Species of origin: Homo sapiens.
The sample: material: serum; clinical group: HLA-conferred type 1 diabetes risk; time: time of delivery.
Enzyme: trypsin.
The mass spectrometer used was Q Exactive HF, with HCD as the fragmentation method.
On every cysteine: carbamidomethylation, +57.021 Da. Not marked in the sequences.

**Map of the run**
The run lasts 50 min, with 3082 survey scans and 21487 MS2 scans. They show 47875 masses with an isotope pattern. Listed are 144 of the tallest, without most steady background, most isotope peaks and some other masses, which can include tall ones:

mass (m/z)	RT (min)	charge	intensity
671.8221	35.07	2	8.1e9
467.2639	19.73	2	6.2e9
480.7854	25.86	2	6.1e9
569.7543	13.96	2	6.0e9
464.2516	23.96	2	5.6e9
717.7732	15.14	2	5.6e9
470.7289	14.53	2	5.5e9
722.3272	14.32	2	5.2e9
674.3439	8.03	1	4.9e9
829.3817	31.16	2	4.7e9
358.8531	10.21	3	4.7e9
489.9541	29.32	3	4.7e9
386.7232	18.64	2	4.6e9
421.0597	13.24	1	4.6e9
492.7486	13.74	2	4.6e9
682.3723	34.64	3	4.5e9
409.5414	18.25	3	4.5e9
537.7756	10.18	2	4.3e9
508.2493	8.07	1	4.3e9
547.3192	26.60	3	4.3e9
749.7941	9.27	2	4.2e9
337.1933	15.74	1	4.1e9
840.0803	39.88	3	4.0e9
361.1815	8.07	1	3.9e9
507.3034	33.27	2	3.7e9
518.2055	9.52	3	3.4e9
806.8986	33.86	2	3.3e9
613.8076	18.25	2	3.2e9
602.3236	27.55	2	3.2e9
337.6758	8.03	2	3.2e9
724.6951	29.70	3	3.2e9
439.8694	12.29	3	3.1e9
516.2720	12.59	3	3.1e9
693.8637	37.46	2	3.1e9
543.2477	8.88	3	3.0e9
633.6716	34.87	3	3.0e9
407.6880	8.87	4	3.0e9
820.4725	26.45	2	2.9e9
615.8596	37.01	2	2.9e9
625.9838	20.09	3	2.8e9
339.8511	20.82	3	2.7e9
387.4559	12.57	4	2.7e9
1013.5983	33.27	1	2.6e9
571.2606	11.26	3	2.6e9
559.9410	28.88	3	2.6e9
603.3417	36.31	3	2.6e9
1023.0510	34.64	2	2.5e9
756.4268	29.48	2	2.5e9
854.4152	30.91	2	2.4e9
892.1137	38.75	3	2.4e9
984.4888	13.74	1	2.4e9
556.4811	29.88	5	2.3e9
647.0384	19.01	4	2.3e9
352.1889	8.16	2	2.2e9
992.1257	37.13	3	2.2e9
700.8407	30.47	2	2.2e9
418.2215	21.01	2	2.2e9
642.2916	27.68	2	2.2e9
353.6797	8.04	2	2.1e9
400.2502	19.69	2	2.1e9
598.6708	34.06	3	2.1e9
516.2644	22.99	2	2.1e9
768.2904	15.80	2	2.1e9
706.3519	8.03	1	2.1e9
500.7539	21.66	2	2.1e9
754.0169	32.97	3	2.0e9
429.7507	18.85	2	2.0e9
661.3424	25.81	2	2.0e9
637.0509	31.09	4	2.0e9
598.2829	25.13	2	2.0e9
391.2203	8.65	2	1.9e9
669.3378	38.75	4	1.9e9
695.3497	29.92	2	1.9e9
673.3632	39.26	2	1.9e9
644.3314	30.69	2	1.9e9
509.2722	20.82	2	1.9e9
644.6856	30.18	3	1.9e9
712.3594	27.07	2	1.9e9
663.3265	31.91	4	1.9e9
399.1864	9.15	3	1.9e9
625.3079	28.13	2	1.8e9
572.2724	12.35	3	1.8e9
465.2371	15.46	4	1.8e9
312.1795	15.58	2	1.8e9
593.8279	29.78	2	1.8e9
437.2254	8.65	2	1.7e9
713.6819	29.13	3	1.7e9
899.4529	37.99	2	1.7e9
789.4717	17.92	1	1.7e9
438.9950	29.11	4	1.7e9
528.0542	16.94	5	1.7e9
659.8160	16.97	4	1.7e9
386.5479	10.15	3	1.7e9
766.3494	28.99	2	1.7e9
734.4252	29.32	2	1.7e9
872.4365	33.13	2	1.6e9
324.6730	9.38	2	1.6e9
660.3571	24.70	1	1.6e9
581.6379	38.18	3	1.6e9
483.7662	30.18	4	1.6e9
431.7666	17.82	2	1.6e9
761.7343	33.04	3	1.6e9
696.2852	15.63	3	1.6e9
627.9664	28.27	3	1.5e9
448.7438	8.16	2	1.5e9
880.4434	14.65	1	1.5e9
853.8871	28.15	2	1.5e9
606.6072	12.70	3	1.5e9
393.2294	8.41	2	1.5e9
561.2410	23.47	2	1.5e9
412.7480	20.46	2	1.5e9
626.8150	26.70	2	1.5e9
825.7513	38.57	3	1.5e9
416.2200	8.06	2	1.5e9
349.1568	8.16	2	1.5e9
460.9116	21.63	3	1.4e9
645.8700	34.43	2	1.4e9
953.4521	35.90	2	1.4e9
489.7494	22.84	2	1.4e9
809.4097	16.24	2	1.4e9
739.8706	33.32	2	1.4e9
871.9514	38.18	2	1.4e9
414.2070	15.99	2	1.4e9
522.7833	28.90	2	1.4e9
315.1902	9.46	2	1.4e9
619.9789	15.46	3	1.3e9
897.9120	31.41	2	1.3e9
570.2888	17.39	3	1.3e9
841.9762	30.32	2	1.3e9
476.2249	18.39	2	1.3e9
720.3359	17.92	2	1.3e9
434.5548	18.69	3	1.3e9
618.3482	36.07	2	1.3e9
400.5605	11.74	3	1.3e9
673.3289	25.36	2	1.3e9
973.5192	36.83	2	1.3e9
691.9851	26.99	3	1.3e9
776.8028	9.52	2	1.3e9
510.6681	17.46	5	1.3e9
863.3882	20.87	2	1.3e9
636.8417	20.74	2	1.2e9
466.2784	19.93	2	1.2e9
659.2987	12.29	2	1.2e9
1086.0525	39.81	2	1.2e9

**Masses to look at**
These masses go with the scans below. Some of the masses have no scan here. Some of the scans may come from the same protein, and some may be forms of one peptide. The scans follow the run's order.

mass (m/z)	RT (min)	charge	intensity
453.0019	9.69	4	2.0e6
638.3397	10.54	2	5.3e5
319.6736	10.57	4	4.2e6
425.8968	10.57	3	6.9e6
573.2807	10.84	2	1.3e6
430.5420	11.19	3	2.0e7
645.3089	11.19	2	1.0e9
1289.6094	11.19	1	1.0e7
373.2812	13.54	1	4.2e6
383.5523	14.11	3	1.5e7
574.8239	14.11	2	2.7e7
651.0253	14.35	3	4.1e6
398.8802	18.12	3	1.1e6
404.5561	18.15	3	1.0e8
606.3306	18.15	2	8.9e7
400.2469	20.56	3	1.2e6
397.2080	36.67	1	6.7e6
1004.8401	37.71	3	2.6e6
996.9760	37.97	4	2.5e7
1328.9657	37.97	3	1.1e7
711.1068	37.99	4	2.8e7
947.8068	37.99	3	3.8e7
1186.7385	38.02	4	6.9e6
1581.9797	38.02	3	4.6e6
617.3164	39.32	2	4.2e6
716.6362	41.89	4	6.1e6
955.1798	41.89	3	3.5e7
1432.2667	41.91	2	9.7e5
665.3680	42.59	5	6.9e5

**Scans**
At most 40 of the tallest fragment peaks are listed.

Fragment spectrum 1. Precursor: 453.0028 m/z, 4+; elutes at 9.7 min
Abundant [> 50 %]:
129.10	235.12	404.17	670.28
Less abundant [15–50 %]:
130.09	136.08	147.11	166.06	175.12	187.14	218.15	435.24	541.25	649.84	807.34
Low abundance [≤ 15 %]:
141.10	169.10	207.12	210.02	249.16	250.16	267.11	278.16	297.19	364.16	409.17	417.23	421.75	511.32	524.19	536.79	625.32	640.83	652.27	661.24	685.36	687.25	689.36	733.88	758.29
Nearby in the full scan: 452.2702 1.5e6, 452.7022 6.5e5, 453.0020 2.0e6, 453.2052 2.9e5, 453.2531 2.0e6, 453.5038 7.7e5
Peak assignments: y1-H2O 129.10, a2 187.14, y2 218.15, y1 147.11, y11^2 649.84, y1-NH3 130.09, y9^2 536.79, y13^2 733.88, b5 511.32, y7^2 421.75, y12^2 685.36, y11-H2O^2 640.83, int KPA 297.19
Possible identities: {"TIKPAPETEKRPQDAK": "fairly confident"}
Protein: Complement C3 (C3, P01024)

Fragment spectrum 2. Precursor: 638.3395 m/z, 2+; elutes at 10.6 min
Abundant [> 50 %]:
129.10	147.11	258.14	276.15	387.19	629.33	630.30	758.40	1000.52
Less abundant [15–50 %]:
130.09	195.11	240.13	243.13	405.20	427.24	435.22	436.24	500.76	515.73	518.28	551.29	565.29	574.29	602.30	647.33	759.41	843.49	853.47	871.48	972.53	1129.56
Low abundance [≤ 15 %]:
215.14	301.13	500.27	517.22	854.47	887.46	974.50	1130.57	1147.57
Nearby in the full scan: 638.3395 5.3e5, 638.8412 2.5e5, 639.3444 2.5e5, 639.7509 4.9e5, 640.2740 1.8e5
Peak assignments: y2-H2O 258.14, b6 758.40, y1-H2O 129.10, b5 630.30, b8 1000.52, parent-H2O^2 629.33, y2 276.15, y1 147.11, y3-H2O 387.19, y1-NH3 130.09, b7-H2O^2 427.24, b7 871.48, b9^2 565.29, y4 518.28, a8 972.53, b9 1129.56, b8^2 500.76, a5 602.30, y3 405.20, a7 843.49, b7^2 436.24, int LE 243.13, b7-H2O 853.47, y4-H2O 500.27, b4 517.22, int LE-CO 215.14
Possible identities: {"CREALKLEEK": "confident"}
Protein: Complement C3 (C3, P01024)

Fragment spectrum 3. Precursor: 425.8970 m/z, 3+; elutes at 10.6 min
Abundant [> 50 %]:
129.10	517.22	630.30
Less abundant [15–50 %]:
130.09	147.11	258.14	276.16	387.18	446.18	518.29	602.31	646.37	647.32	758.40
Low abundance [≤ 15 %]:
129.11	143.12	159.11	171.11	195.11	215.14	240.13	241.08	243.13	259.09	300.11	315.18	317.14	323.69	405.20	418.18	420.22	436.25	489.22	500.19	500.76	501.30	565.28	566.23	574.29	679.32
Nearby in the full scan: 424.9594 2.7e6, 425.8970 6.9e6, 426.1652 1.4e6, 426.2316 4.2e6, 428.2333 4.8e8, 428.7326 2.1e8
Same neutral mass as scan 2, in a different charge state and at about the same time. Recurring here: that scan's b6, b7^2, b8^2, b9^2, y1, y2, y3 and y4.
Peak assignments: y1-H2O 129.10, b5 630.30, b4 517.22, a5 602.31, y2-H2O 258.14, y4 518.29, y2 276.16, y1 147.11, y1-NH3 130.09, y3-H2O 387.18, y5 646.37, b6 758.40, b3 446.18, a4 489.22, b7^2 436.25, b8^2 500.76, int LE 243.13, y3 405.20, b2-NH3 300.11, y5^2 323.69, b2 317.14, int LE-CO 215.14, y5-NH3^2 315.18, a3 418.18, parent-NH3^3 420.22, imm(R) 129.11, b9^2 565.28, b4-NH3 500.19, int EE 259.09, int EE-H2O 241.08
Possible identities: {"CREALKLEEK": "confident"}
Protein: Complement C3 (C3, P01024)

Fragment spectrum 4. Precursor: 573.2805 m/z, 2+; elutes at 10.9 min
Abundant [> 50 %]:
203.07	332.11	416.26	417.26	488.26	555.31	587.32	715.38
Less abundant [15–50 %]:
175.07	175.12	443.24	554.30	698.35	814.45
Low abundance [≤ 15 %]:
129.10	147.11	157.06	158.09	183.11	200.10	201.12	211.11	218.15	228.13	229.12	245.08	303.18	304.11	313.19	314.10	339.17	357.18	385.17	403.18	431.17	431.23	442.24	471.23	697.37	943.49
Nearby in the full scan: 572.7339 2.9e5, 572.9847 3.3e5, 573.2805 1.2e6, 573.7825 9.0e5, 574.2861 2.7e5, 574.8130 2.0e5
Peak assignments: y6 715.38, y4 488.26, b3 332.11, y5 587.32, b2 203.07, y7 814.45, y1 175.12, y6-NH3 698.35, a2 175.07, b4 431.17, int EV-CO 201.12, y8 943.49, int DE 245.08, int VQ 228.13, int EVQ 357.18, int EVQ-H2O 339.17, b3-H2O 314.10, y2 303.18, y4-NH3 471.23, a4 403.18, int EV 229.12, y1-NH3 158.09, int EV-H2O 211.11, a3 304.11, y3 431.23
Possible identities: {"SDEVQVGQQR": "confident"}
Protein: Complement C3 (C3, P01024)

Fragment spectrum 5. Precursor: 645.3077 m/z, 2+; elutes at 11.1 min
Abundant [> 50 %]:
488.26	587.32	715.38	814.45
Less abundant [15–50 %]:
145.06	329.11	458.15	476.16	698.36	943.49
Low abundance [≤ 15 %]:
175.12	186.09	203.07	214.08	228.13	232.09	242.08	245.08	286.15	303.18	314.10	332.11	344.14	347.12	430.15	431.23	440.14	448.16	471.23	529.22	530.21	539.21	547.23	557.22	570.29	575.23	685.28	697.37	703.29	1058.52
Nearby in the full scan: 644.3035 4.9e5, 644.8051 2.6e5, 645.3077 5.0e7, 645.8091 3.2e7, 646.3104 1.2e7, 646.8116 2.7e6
Relative to scan 4, the neutral mass is about 144.05 Da heavier. Recurring here: scan 4's y1, y2, y3, y4, y5, y6, y7 and y8. Shifted by that mass: scan 4's b2 to 347.12 (b4 here), b3 to 476.16 (b5 here), b4 to 575.23 (b6 here).
Peak assignments: y6 715.38, y4 488.26, y5 587.32, y7 814.45, y8 943.49, y6-NH3 698.36, b5-H2O 458.15, b5 476.16, b4-H2O 329.11, b2 145.06, b4 347.12, int DE 245.08, y9 1058.52, y1 175.12, int SDE 332.11, y2 303.18, b3 232.09, b6-H2O 557.22, b6 575.23, int SD 203.07, y3 431.23, int SDE-H2O 314.10, y4-NH3 471.23, y2-NH3 286.15, a6 547.23, b3-H2O 214.08, int DEV 344.14, b7 703.29, int VQ 228.13, int GQ 186.09, y5-NH3 570.29, b7-H2O 685.28, a5 448.16
Possible identities: {"SGSDEVQVGQQR": "confident"}
Protein: Complement C3 (C3, P01024)

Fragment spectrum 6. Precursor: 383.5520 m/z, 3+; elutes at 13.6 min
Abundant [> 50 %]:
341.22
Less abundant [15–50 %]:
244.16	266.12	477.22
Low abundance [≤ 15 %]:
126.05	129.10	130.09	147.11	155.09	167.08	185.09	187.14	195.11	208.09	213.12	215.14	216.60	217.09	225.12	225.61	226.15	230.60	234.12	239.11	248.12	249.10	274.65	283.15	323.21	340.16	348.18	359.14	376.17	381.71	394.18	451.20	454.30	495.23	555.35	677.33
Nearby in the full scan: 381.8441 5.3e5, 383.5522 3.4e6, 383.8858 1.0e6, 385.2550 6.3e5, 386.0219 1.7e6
Peak assignments: y3 341.22, y2 244.16, b4-H2O 477.22, b2 266.12, b4 495.23, b4-H2O^2 239.11, int TI-CO 187.14, b3-H2O 376.17, b3 394.18, y1 147.11, b2-NH3 249.10, y5 555.35, b6-H2O 677.33, b4^2 248.12, y1-H2O 129.10, y2-H2O 226.15, y3-H2O 323.21, int TI 215.14, y1-NH3 130.09, int PP 195.11, b6^2 348.18, y4 454.30
Possible identities: {"HQQTVTIPPK": "confident"}
Protein: Complement C3 (C3, P01024)

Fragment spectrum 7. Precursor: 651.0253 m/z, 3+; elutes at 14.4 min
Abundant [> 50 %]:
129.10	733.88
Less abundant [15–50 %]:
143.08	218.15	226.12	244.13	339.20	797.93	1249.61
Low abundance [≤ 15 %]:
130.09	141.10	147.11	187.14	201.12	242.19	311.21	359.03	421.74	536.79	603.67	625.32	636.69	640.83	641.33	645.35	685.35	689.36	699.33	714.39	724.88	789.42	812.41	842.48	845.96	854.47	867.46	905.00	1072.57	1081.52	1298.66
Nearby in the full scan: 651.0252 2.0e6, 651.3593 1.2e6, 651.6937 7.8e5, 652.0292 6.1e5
Against scan 1, this peptide measures about 142.07 Da heavier. Shared peaks include scan 1's y1, y2, y7^2, y9^2, y12^2 and y13^2.
Peak assignments: y13^2 733.88, y1-H2O 129.10, b2 244.13, y2 218.15, y14^2 797.93, b2-H2O 226.12, b3-H2O 339.20, b1 143.08, int IK 242.19, y1 147.11, y12^2 685.35, y11 1298.66, b15^2 867.46, y13-H2O^2 724.88, parent-NH3^3 645.35, y9^2 536.79, y1-NH3 130.09, y2-NH3 201.12, y7 842.48, y11-H2O^2 640.83, y15-NH3^2 845.96, y15^2 854.47, y16^3 603.67, y16^2 905.00, y7^2 421.74, y14-NH3^2 789.42, y9 1072.57, y6 714.39, y11-NH3^2 641.33
Possible identities: {"[Carbamyl]-VTIKPAPETEKRPQDAK": "fairly confident"}
Protein: Complement C3 (C3, P01024)

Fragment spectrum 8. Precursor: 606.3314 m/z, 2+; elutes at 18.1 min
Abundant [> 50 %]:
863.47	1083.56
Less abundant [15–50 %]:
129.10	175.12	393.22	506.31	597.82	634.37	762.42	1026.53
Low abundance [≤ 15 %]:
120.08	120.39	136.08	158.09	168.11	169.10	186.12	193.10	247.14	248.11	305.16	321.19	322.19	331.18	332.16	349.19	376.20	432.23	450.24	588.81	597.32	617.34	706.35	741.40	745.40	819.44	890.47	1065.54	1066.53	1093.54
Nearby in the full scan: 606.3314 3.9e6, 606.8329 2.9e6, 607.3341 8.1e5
Peak assignments: y9 1083.56, y7 863.47, y8 1026.53, y6 762.42, parent-NH3^2 597.82, y1 175.12, y5 634.37, y3 393.22, y4 506.31, parent-H2O^2 597.32, imm(Y) 136.08, b3 349.19, y2 322.19, b2 186.12, imm(F) 120.08, b2-NH3 169.10, b3-H2O 331.18, b4-H2O 432.23, y6-NH3 745.40, y9-NH3 1066.53, y2-NH3 305.16, b7 819.44, b8 890.47, y9-H2O 1065.54, b2-H2O 168.11, y5-NH3 617.34, b3-NH3 332.16, y1-NH3 158.09, a3 321.19, b4 450.24, y3-NH3 376.20, b6 706.35
Possible identities: {"KGYTQQLAFR": "confident"}
Protein: Complement C3 (C3, P01024)

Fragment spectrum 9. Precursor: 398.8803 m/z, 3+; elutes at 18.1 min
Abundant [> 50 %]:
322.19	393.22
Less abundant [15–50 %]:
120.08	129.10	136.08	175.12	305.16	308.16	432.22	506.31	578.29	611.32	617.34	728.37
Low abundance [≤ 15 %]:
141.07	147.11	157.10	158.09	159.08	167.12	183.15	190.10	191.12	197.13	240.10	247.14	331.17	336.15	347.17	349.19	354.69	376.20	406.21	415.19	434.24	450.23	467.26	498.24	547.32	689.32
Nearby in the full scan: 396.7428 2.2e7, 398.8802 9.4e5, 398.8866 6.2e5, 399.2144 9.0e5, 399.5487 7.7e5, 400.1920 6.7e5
Against scan 8, the neutral mass is about 17.03 Da lighter. Recurring here: that scan's b3, b4, y1, y2, y3 and y4. Shifted by that mass: scan 8's b6 to 689.32, y5 to 617.34.
Peak assignments: y3 393.22, y2 322.19, y1 175.12, y5 617.34, y6-NH3 728.37, b4-H2O 432.22, imm(F) 120.08, y4 506.31, b5 578.29, imm(Y) 136.08, y2-NH3 305.16, b3 349.19, b4 450.23, y1-NH3 158.09, b6 689.32, b3-H2O 331.17, int QQ[Ammonia-loss] 240.10, y3-NH3 376.20
Possible identities: {"KGYTQQ[Ammonia-loss]LAFR": "leaning"}
Protein: Complement C3 (C3, P01024), if the peptide is right

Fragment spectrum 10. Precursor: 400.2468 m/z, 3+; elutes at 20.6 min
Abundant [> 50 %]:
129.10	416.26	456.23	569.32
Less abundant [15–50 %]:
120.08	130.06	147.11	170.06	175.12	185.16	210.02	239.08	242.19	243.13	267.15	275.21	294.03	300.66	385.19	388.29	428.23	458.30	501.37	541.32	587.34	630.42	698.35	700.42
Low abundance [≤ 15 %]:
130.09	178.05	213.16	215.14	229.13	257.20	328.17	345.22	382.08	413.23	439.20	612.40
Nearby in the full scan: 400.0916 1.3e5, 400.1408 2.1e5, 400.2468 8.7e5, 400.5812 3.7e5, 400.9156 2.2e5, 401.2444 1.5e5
Peak assignments: b4 456.23, y1-H2O 129.10, b5 569.32, b3 385.19, y2 275.21, a4 428.23, y4 501.37, y5 630.42, y1 147.11, b6 698.35, y3 388.29, a5 541.32, y1-NH3 130.09, y5-H2O 612.40, b2 328.17, y2-H2O 257.20, b4-NH3 439.20
Possible identities: {"[Carbamyl]-RQGALELIKK": "fairly confident"}
Protein: Complement C3 (C3, P01024)

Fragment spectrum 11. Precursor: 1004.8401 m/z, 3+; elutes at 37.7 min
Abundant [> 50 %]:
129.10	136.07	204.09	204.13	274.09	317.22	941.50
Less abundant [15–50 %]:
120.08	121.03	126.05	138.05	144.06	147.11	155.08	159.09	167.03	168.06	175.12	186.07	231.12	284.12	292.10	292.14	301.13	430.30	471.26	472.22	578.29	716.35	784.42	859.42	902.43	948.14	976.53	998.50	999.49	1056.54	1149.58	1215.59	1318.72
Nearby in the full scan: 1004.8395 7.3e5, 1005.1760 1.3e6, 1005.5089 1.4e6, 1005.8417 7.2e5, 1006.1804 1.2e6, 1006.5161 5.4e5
Peak assignments: y1-H2O 129.10, y2 204.13, y3 317.22, imm(Y) 136.07, imm(W) 159.09, imm(F) 120.08, y1 147.11, y12 1318.72, y4 430.30, b6 902.43, b2-NH3 292.14, b5 716.35
Possible identities: {"K[Carbamyl]HYLMWGLSSDFWGEKPNLSYIIGK": "doubtful", "[Carbamyl]-KHYLMWGLSSDFWGEKPNLSYIIGK": "doubtful"}
Positional isomers that this scan does not fully resolve.
Protein: Complement C3 (C3, P01024), if the peptide is right

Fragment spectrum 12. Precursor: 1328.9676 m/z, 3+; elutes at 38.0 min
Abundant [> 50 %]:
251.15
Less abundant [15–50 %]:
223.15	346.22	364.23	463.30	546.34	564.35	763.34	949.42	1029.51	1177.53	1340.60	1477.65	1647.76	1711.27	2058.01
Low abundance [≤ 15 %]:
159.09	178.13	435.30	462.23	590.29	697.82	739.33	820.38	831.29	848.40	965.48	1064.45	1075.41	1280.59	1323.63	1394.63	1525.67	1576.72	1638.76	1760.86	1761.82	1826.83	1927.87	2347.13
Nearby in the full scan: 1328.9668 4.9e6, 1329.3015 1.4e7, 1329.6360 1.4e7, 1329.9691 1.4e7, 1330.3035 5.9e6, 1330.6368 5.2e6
Peak assignments: b2 251.15, a2 223.15, b3 364.23, b4 463.30, b3-H2O 346.22, b5 564.35, y11 1477.65, b5-H2O 546.34, y10 1340.60, y9 1177.53, y7 949.42, b14^2 763.34, y17 2058.01, y17^2 1029.51, y30^2 1711.27, y13 1647.76, b15 1638.76, y3 462.23, y8 1064.45, y12 1576.72, b14 1525.67, y11^2 739.33, y14 1760.86, y6 820.38, b18 1927.87, b16^2 848.40, y4 590.29, b13 1394.63, b13^2 697.82, b9 965.48, b17 1826.83, imm(W) 159.09, b12 1280.59, y20 2347.13, a4 435.30
Possible identities: {"HLIVTPSGCGEQ[Deamidated]NMIGMTPTVIAVHYLDETEQWEK": "fairly confident", "HLIVTPSGCGEQN[Deamidated]MIGMTPTVIAVHYLDETEQWEK": "doubtful"}
Positional isomers that this scan does not fully resolve.
Protein: Complement C3 (C3, P01024)

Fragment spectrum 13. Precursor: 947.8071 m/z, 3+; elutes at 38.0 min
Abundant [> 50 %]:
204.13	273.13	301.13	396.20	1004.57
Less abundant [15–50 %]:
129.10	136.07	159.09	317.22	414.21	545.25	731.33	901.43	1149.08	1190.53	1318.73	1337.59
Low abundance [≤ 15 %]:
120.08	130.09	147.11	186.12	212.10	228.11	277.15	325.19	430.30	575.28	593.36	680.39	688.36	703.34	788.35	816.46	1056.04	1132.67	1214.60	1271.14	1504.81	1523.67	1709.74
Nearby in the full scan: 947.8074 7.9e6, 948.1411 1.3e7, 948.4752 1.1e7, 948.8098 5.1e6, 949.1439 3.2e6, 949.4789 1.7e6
Peak assignments: b2 301.13, y2 204.13, y9 1004.57, b3-H2O 396.20, y1-H2O 129.10, y3 317.22, b3 414.21, imm(W) 159.09, b4 545.25, y12 1318.73, imm(Y) 136.07, b7 901.43, b10 1190.53, y20^2 1149.08, b11 1337.59, b5 731.33, y19^2 1056.04, b6 788.35, y10 1132.67, y4 430.30, y22^2 1271.14, y1 147.11, int PNLSYI 688.36, y2-H2O 186.12, y21^2 1214.60, imm(F) 120.08, int YL 277.15, b14 1709.74, int PNL 325.19, y13 1504.81, y6 680.39, b12 1523.67, int PNLSY 575.28, int PN 212.10, y1-NH3 130.09, y5 593.36
Possible identities: {"HYLMWGLSSDFWGEKPNLSYIIGK": "confident"}
Protein: Complement C3 (C3, P01024)

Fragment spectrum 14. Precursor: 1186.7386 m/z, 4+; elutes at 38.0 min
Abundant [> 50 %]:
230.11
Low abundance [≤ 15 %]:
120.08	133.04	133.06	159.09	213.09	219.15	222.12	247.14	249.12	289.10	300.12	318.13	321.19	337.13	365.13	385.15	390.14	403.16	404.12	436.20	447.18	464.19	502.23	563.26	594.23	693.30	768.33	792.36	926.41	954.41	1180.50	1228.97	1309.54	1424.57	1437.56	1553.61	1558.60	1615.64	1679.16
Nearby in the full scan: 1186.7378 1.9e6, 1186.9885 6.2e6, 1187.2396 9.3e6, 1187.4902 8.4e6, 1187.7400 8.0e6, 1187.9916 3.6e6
Peak assignments: y2 230.11, imm(F) 120.08, y2-NH3 213.09, b7 954.41, y3 390.14, y5 594.23, int FGC 365.13, imm(C(cam)) 133.04, b6 768.33, y6 693.30, y1 133.06, imm(W) 159.09, int VFGC 464.19, int VF 247.14, b12 1553.61, b24^2 1558.60, int FT 249.12, int CQD 404.12, b3 403.16, b10 1309.54, b11 1424.57, b9 1180.50, b3-H2O 385.15, y7 792.36, b27^2 1679.16, int VF-CO 219.15, int CQ 289.10, b4 502.23, a7 926.41, b19^2 1228.97
Possible identities: {"DTWVEHWPEEDECQDEENQKQCQDLGAFTESMVVFGCPN": "fairly confident"}
Protein: Complement C3 (C3, P01024)

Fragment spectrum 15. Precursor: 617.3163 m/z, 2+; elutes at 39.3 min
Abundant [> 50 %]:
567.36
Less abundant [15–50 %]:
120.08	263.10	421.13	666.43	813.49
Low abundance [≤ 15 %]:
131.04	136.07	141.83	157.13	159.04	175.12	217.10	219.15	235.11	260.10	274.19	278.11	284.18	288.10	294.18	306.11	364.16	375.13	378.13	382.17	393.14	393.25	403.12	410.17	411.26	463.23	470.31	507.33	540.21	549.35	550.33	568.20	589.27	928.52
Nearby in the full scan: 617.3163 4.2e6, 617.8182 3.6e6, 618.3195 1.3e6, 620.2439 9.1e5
Peak assignments: y5 567.36, imm(F) 120.08, int FD 263.10, b3 421.13, y6 666.43, y7 813.49, int FD-CO 235.11, y8 928.52, b1 159.04, b2 306.11, y1 175.12, y5-NH3 550.33, y4 470.31, y5^2 284.18, b3-H2O 403.12, int FDF 410.17, a1 131.04, int VPPV 393.25, int VPP 294.18, b4 568.20, a4 540.21, a2 278.11, a3 393.14, b2-H2O 288.10, y2 274.19
Possible identities: {"[Carbamyl]-DFDFVPPVVR": "fairly confident"}
Protein: Complement C3 (C3, P01024)

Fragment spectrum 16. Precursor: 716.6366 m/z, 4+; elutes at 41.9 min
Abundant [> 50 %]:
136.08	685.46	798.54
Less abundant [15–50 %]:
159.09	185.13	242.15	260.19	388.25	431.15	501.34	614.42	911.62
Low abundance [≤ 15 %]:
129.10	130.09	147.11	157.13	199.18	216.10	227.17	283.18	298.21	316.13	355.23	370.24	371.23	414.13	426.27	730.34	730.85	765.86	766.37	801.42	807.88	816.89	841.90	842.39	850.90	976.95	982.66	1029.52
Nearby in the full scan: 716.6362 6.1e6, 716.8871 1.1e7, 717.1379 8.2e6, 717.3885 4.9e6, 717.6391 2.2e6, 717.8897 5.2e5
Peak assignments: y6 685.46, imm(Y) 136.08, y7 798.54, y5 614.42, y4 501.34, y8 911.62, y3 388.25, imm(W) 159.09, b3 431.15, int QL 242.15, y2 260.19, int AL 185.13, int ALL 298.21, y3-NH3 371.23, y9 982.66, b2 316.13, y3-H2O 370.24, int LLQ 355.23, int ALLQ 426.27, b15-H2O^2 850.90, int LL-CO 199.18, b13^2 765.86, y1 147.11, b17^2 976.95, int PGK 283.18, b12^2 730.34, int AL-CO 157.13, y1-H2O 129.10, y1-NH3 130.09, int LL 227.17
Possible identities: {"WEDPGKQLYNVEATSYALLALLQLK": "confident"}
Protein: Complement C3 (C3, P01024)

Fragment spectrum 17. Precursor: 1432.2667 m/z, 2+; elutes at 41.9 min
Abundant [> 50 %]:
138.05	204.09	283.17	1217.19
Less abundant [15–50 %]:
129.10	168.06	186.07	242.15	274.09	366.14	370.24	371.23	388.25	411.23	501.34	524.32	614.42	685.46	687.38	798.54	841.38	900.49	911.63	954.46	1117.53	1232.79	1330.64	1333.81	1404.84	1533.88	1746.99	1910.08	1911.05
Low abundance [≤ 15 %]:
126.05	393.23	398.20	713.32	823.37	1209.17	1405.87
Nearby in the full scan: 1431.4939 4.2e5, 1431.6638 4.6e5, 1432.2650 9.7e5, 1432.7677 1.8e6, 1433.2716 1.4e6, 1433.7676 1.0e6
The same neutral mass as scan 16, at another charge and at about the same time. The peaks in common include that scan's y3, y4, y5, y6, y7 and y8.
Peak assignments: y22^2 1217.19, int PGK 283.17, y4 501.34, y6 685.46, y14 1533.88, y5 614.42, y16 1746.99, y13 1404.84, int PGKQL 524.32, y7 798.54, int PGKQ 411.23, y3 388.25, int PGKQLY 687.38, b8 954.46, y1-H2O 129.10, y17 1910.08, y12 1333.81, y3-NH3 371.23, b9 1117.53, int QL 242.15, y3-H2O 370.24, y8 911.63, b7 841.38, b11 1330.64, int DPGK 398.20, b6 713.32, b7-H2O 823.37
Possible identities: {"WEDPGKQLYNVEATSYALLALLQLK": "confident"}
Protein: Complement C3 (C3, P01024)

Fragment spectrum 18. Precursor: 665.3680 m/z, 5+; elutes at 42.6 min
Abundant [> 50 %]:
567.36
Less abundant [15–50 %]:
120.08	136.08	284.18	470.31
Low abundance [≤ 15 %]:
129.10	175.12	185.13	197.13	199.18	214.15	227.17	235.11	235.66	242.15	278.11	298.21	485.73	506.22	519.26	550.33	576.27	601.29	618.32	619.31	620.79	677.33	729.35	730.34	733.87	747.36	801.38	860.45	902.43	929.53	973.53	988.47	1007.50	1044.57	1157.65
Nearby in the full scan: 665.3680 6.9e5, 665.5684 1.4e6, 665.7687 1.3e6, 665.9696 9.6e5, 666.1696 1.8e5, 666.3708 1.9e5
Relative to scan 15, the neutral mass is about 2089.19 Da heavier. The peaks in common include scan 15's y1, y4, y5 and y5^2.
Peak assignments: y5 567.36, y5^2 284.18, imm(F) 120.08, y4 470.31, imm(Y) 136.08, b5-NH3 601.29, b6 747.36, int YNVE 506.22, y4^2 235.66, y1 175.12, y26^3 973.53, a2 214.15, b5 618.32, b2 242.15, int ALL 298.21, b4 519.26, int AL 185.13, b6-H2O 729.35, y5-NH3 550.33, int YA 235.11, b6-NH3 730.34, int LL-CO 199.18, int LL 227.17, int VP 197.13, b9-H2O 988.47, int YN 278.11, b7-NH3 801.38
Possible identities: {"QLYNVEATSYALLALLQLKDFDFVPPVVR": "fairly confident"}
Protein: Complement C3 (C3, P01024)

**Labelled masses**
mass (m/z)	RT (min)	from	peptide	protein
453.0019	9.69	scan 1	TIKPAPETEKRPQDAK	C3
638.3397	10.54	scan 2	CREALKLEEK	C3
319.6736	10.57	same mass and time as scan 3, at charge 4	CREALKLEEK	C3
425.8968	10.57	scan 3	CREALKLEEK	C3
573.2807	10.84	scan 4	SDEVQVGQQR	C3
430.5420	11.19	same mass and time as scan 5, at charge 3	SGSDEVQVGQQR	C3
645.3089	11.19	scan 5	SGSDEVQVGQQR	C3
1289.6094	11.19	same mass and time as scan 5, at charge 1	SGSDEVQVGQQR	C3
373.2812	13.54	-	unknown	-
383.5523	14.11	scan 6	HQQTVTIPPK	C3
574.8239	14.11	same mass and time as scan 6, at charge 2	HQQTVTIPPK	C3
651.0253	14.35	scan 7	[Carbamyl]-VTIKPAPETEKRPQDAK	C3
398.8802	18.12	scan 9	KGYTQQ[Ammonia-loss]LAFR (uncertain)	C3, if the peptide is right
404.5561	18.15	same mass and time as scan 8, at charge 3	KGYTQQLAFR	C3
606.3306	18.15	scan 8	KGYTQQLAFR	C3
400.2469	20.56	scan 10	[Carbamyl]-RQGALELIKK	C3
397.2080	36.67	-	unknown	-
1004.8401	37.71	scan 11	K[Carbamyl]HYLMWGLSSDFWGEKPNLSYIIGK (only a guess)	C3, if the peptide is right
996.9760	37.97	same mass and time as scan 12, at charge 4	HLIVTPSGCGEQ[Deamidated]NMIGMTPTVIAVHYLDETEQWEK (site uncertain)	C3
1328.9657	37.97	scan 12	HLIVTPSGCGEQ[Deamidated]NMIGMTPTVIAVHYLDETEQWEK (site uncertain)	C3
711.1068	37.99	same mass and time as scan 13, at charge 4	HYLMWGLSSDFWGEKPNLSYIIGK	C3
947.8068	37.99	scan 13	HYLMWGLSSDFWGEKPNLSYIIGK	C3
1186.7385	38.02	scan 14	DTWVEHWPEEDECQDEENQKQCQDLGAFTESMVVFGCPN	C3
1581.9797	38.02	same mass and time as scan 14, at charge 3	DTWVEHWPEEDECQDEENQKQCQDLGAFTESMVVFGCPN	C3
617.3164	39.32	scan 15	[Carbamyl]-DFDFVPPVVR	C3
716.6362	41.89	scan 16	WEDPGKQLYNVEATSYALLALLQLK	C3
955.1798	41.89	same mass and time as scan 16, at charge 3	WEDPGKQLYNVEATSYALLALLQLK	C3
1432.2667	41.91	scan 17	WEDPGKQLYNVEATSYALLALLQLK	C3
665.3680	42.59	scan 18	QLYNVEATSYALLALLQLKDFDFVPPVVR	C3

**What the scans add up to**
- Scans 1, 2, 3, 4, 5, 6, 7, 8, 10, 12, 13, 14, 15, 16, 17 and 18: 14 peptides of Complement C3 (C3, P01024). These scans cover residues 882-891, 1002-1036, 1042-1060, 1220-1254, 1365-1381, 1571-1582, 1590-1599 and 1601-1663 of its 1663 residues. Scans 9 and 11 may belong here too.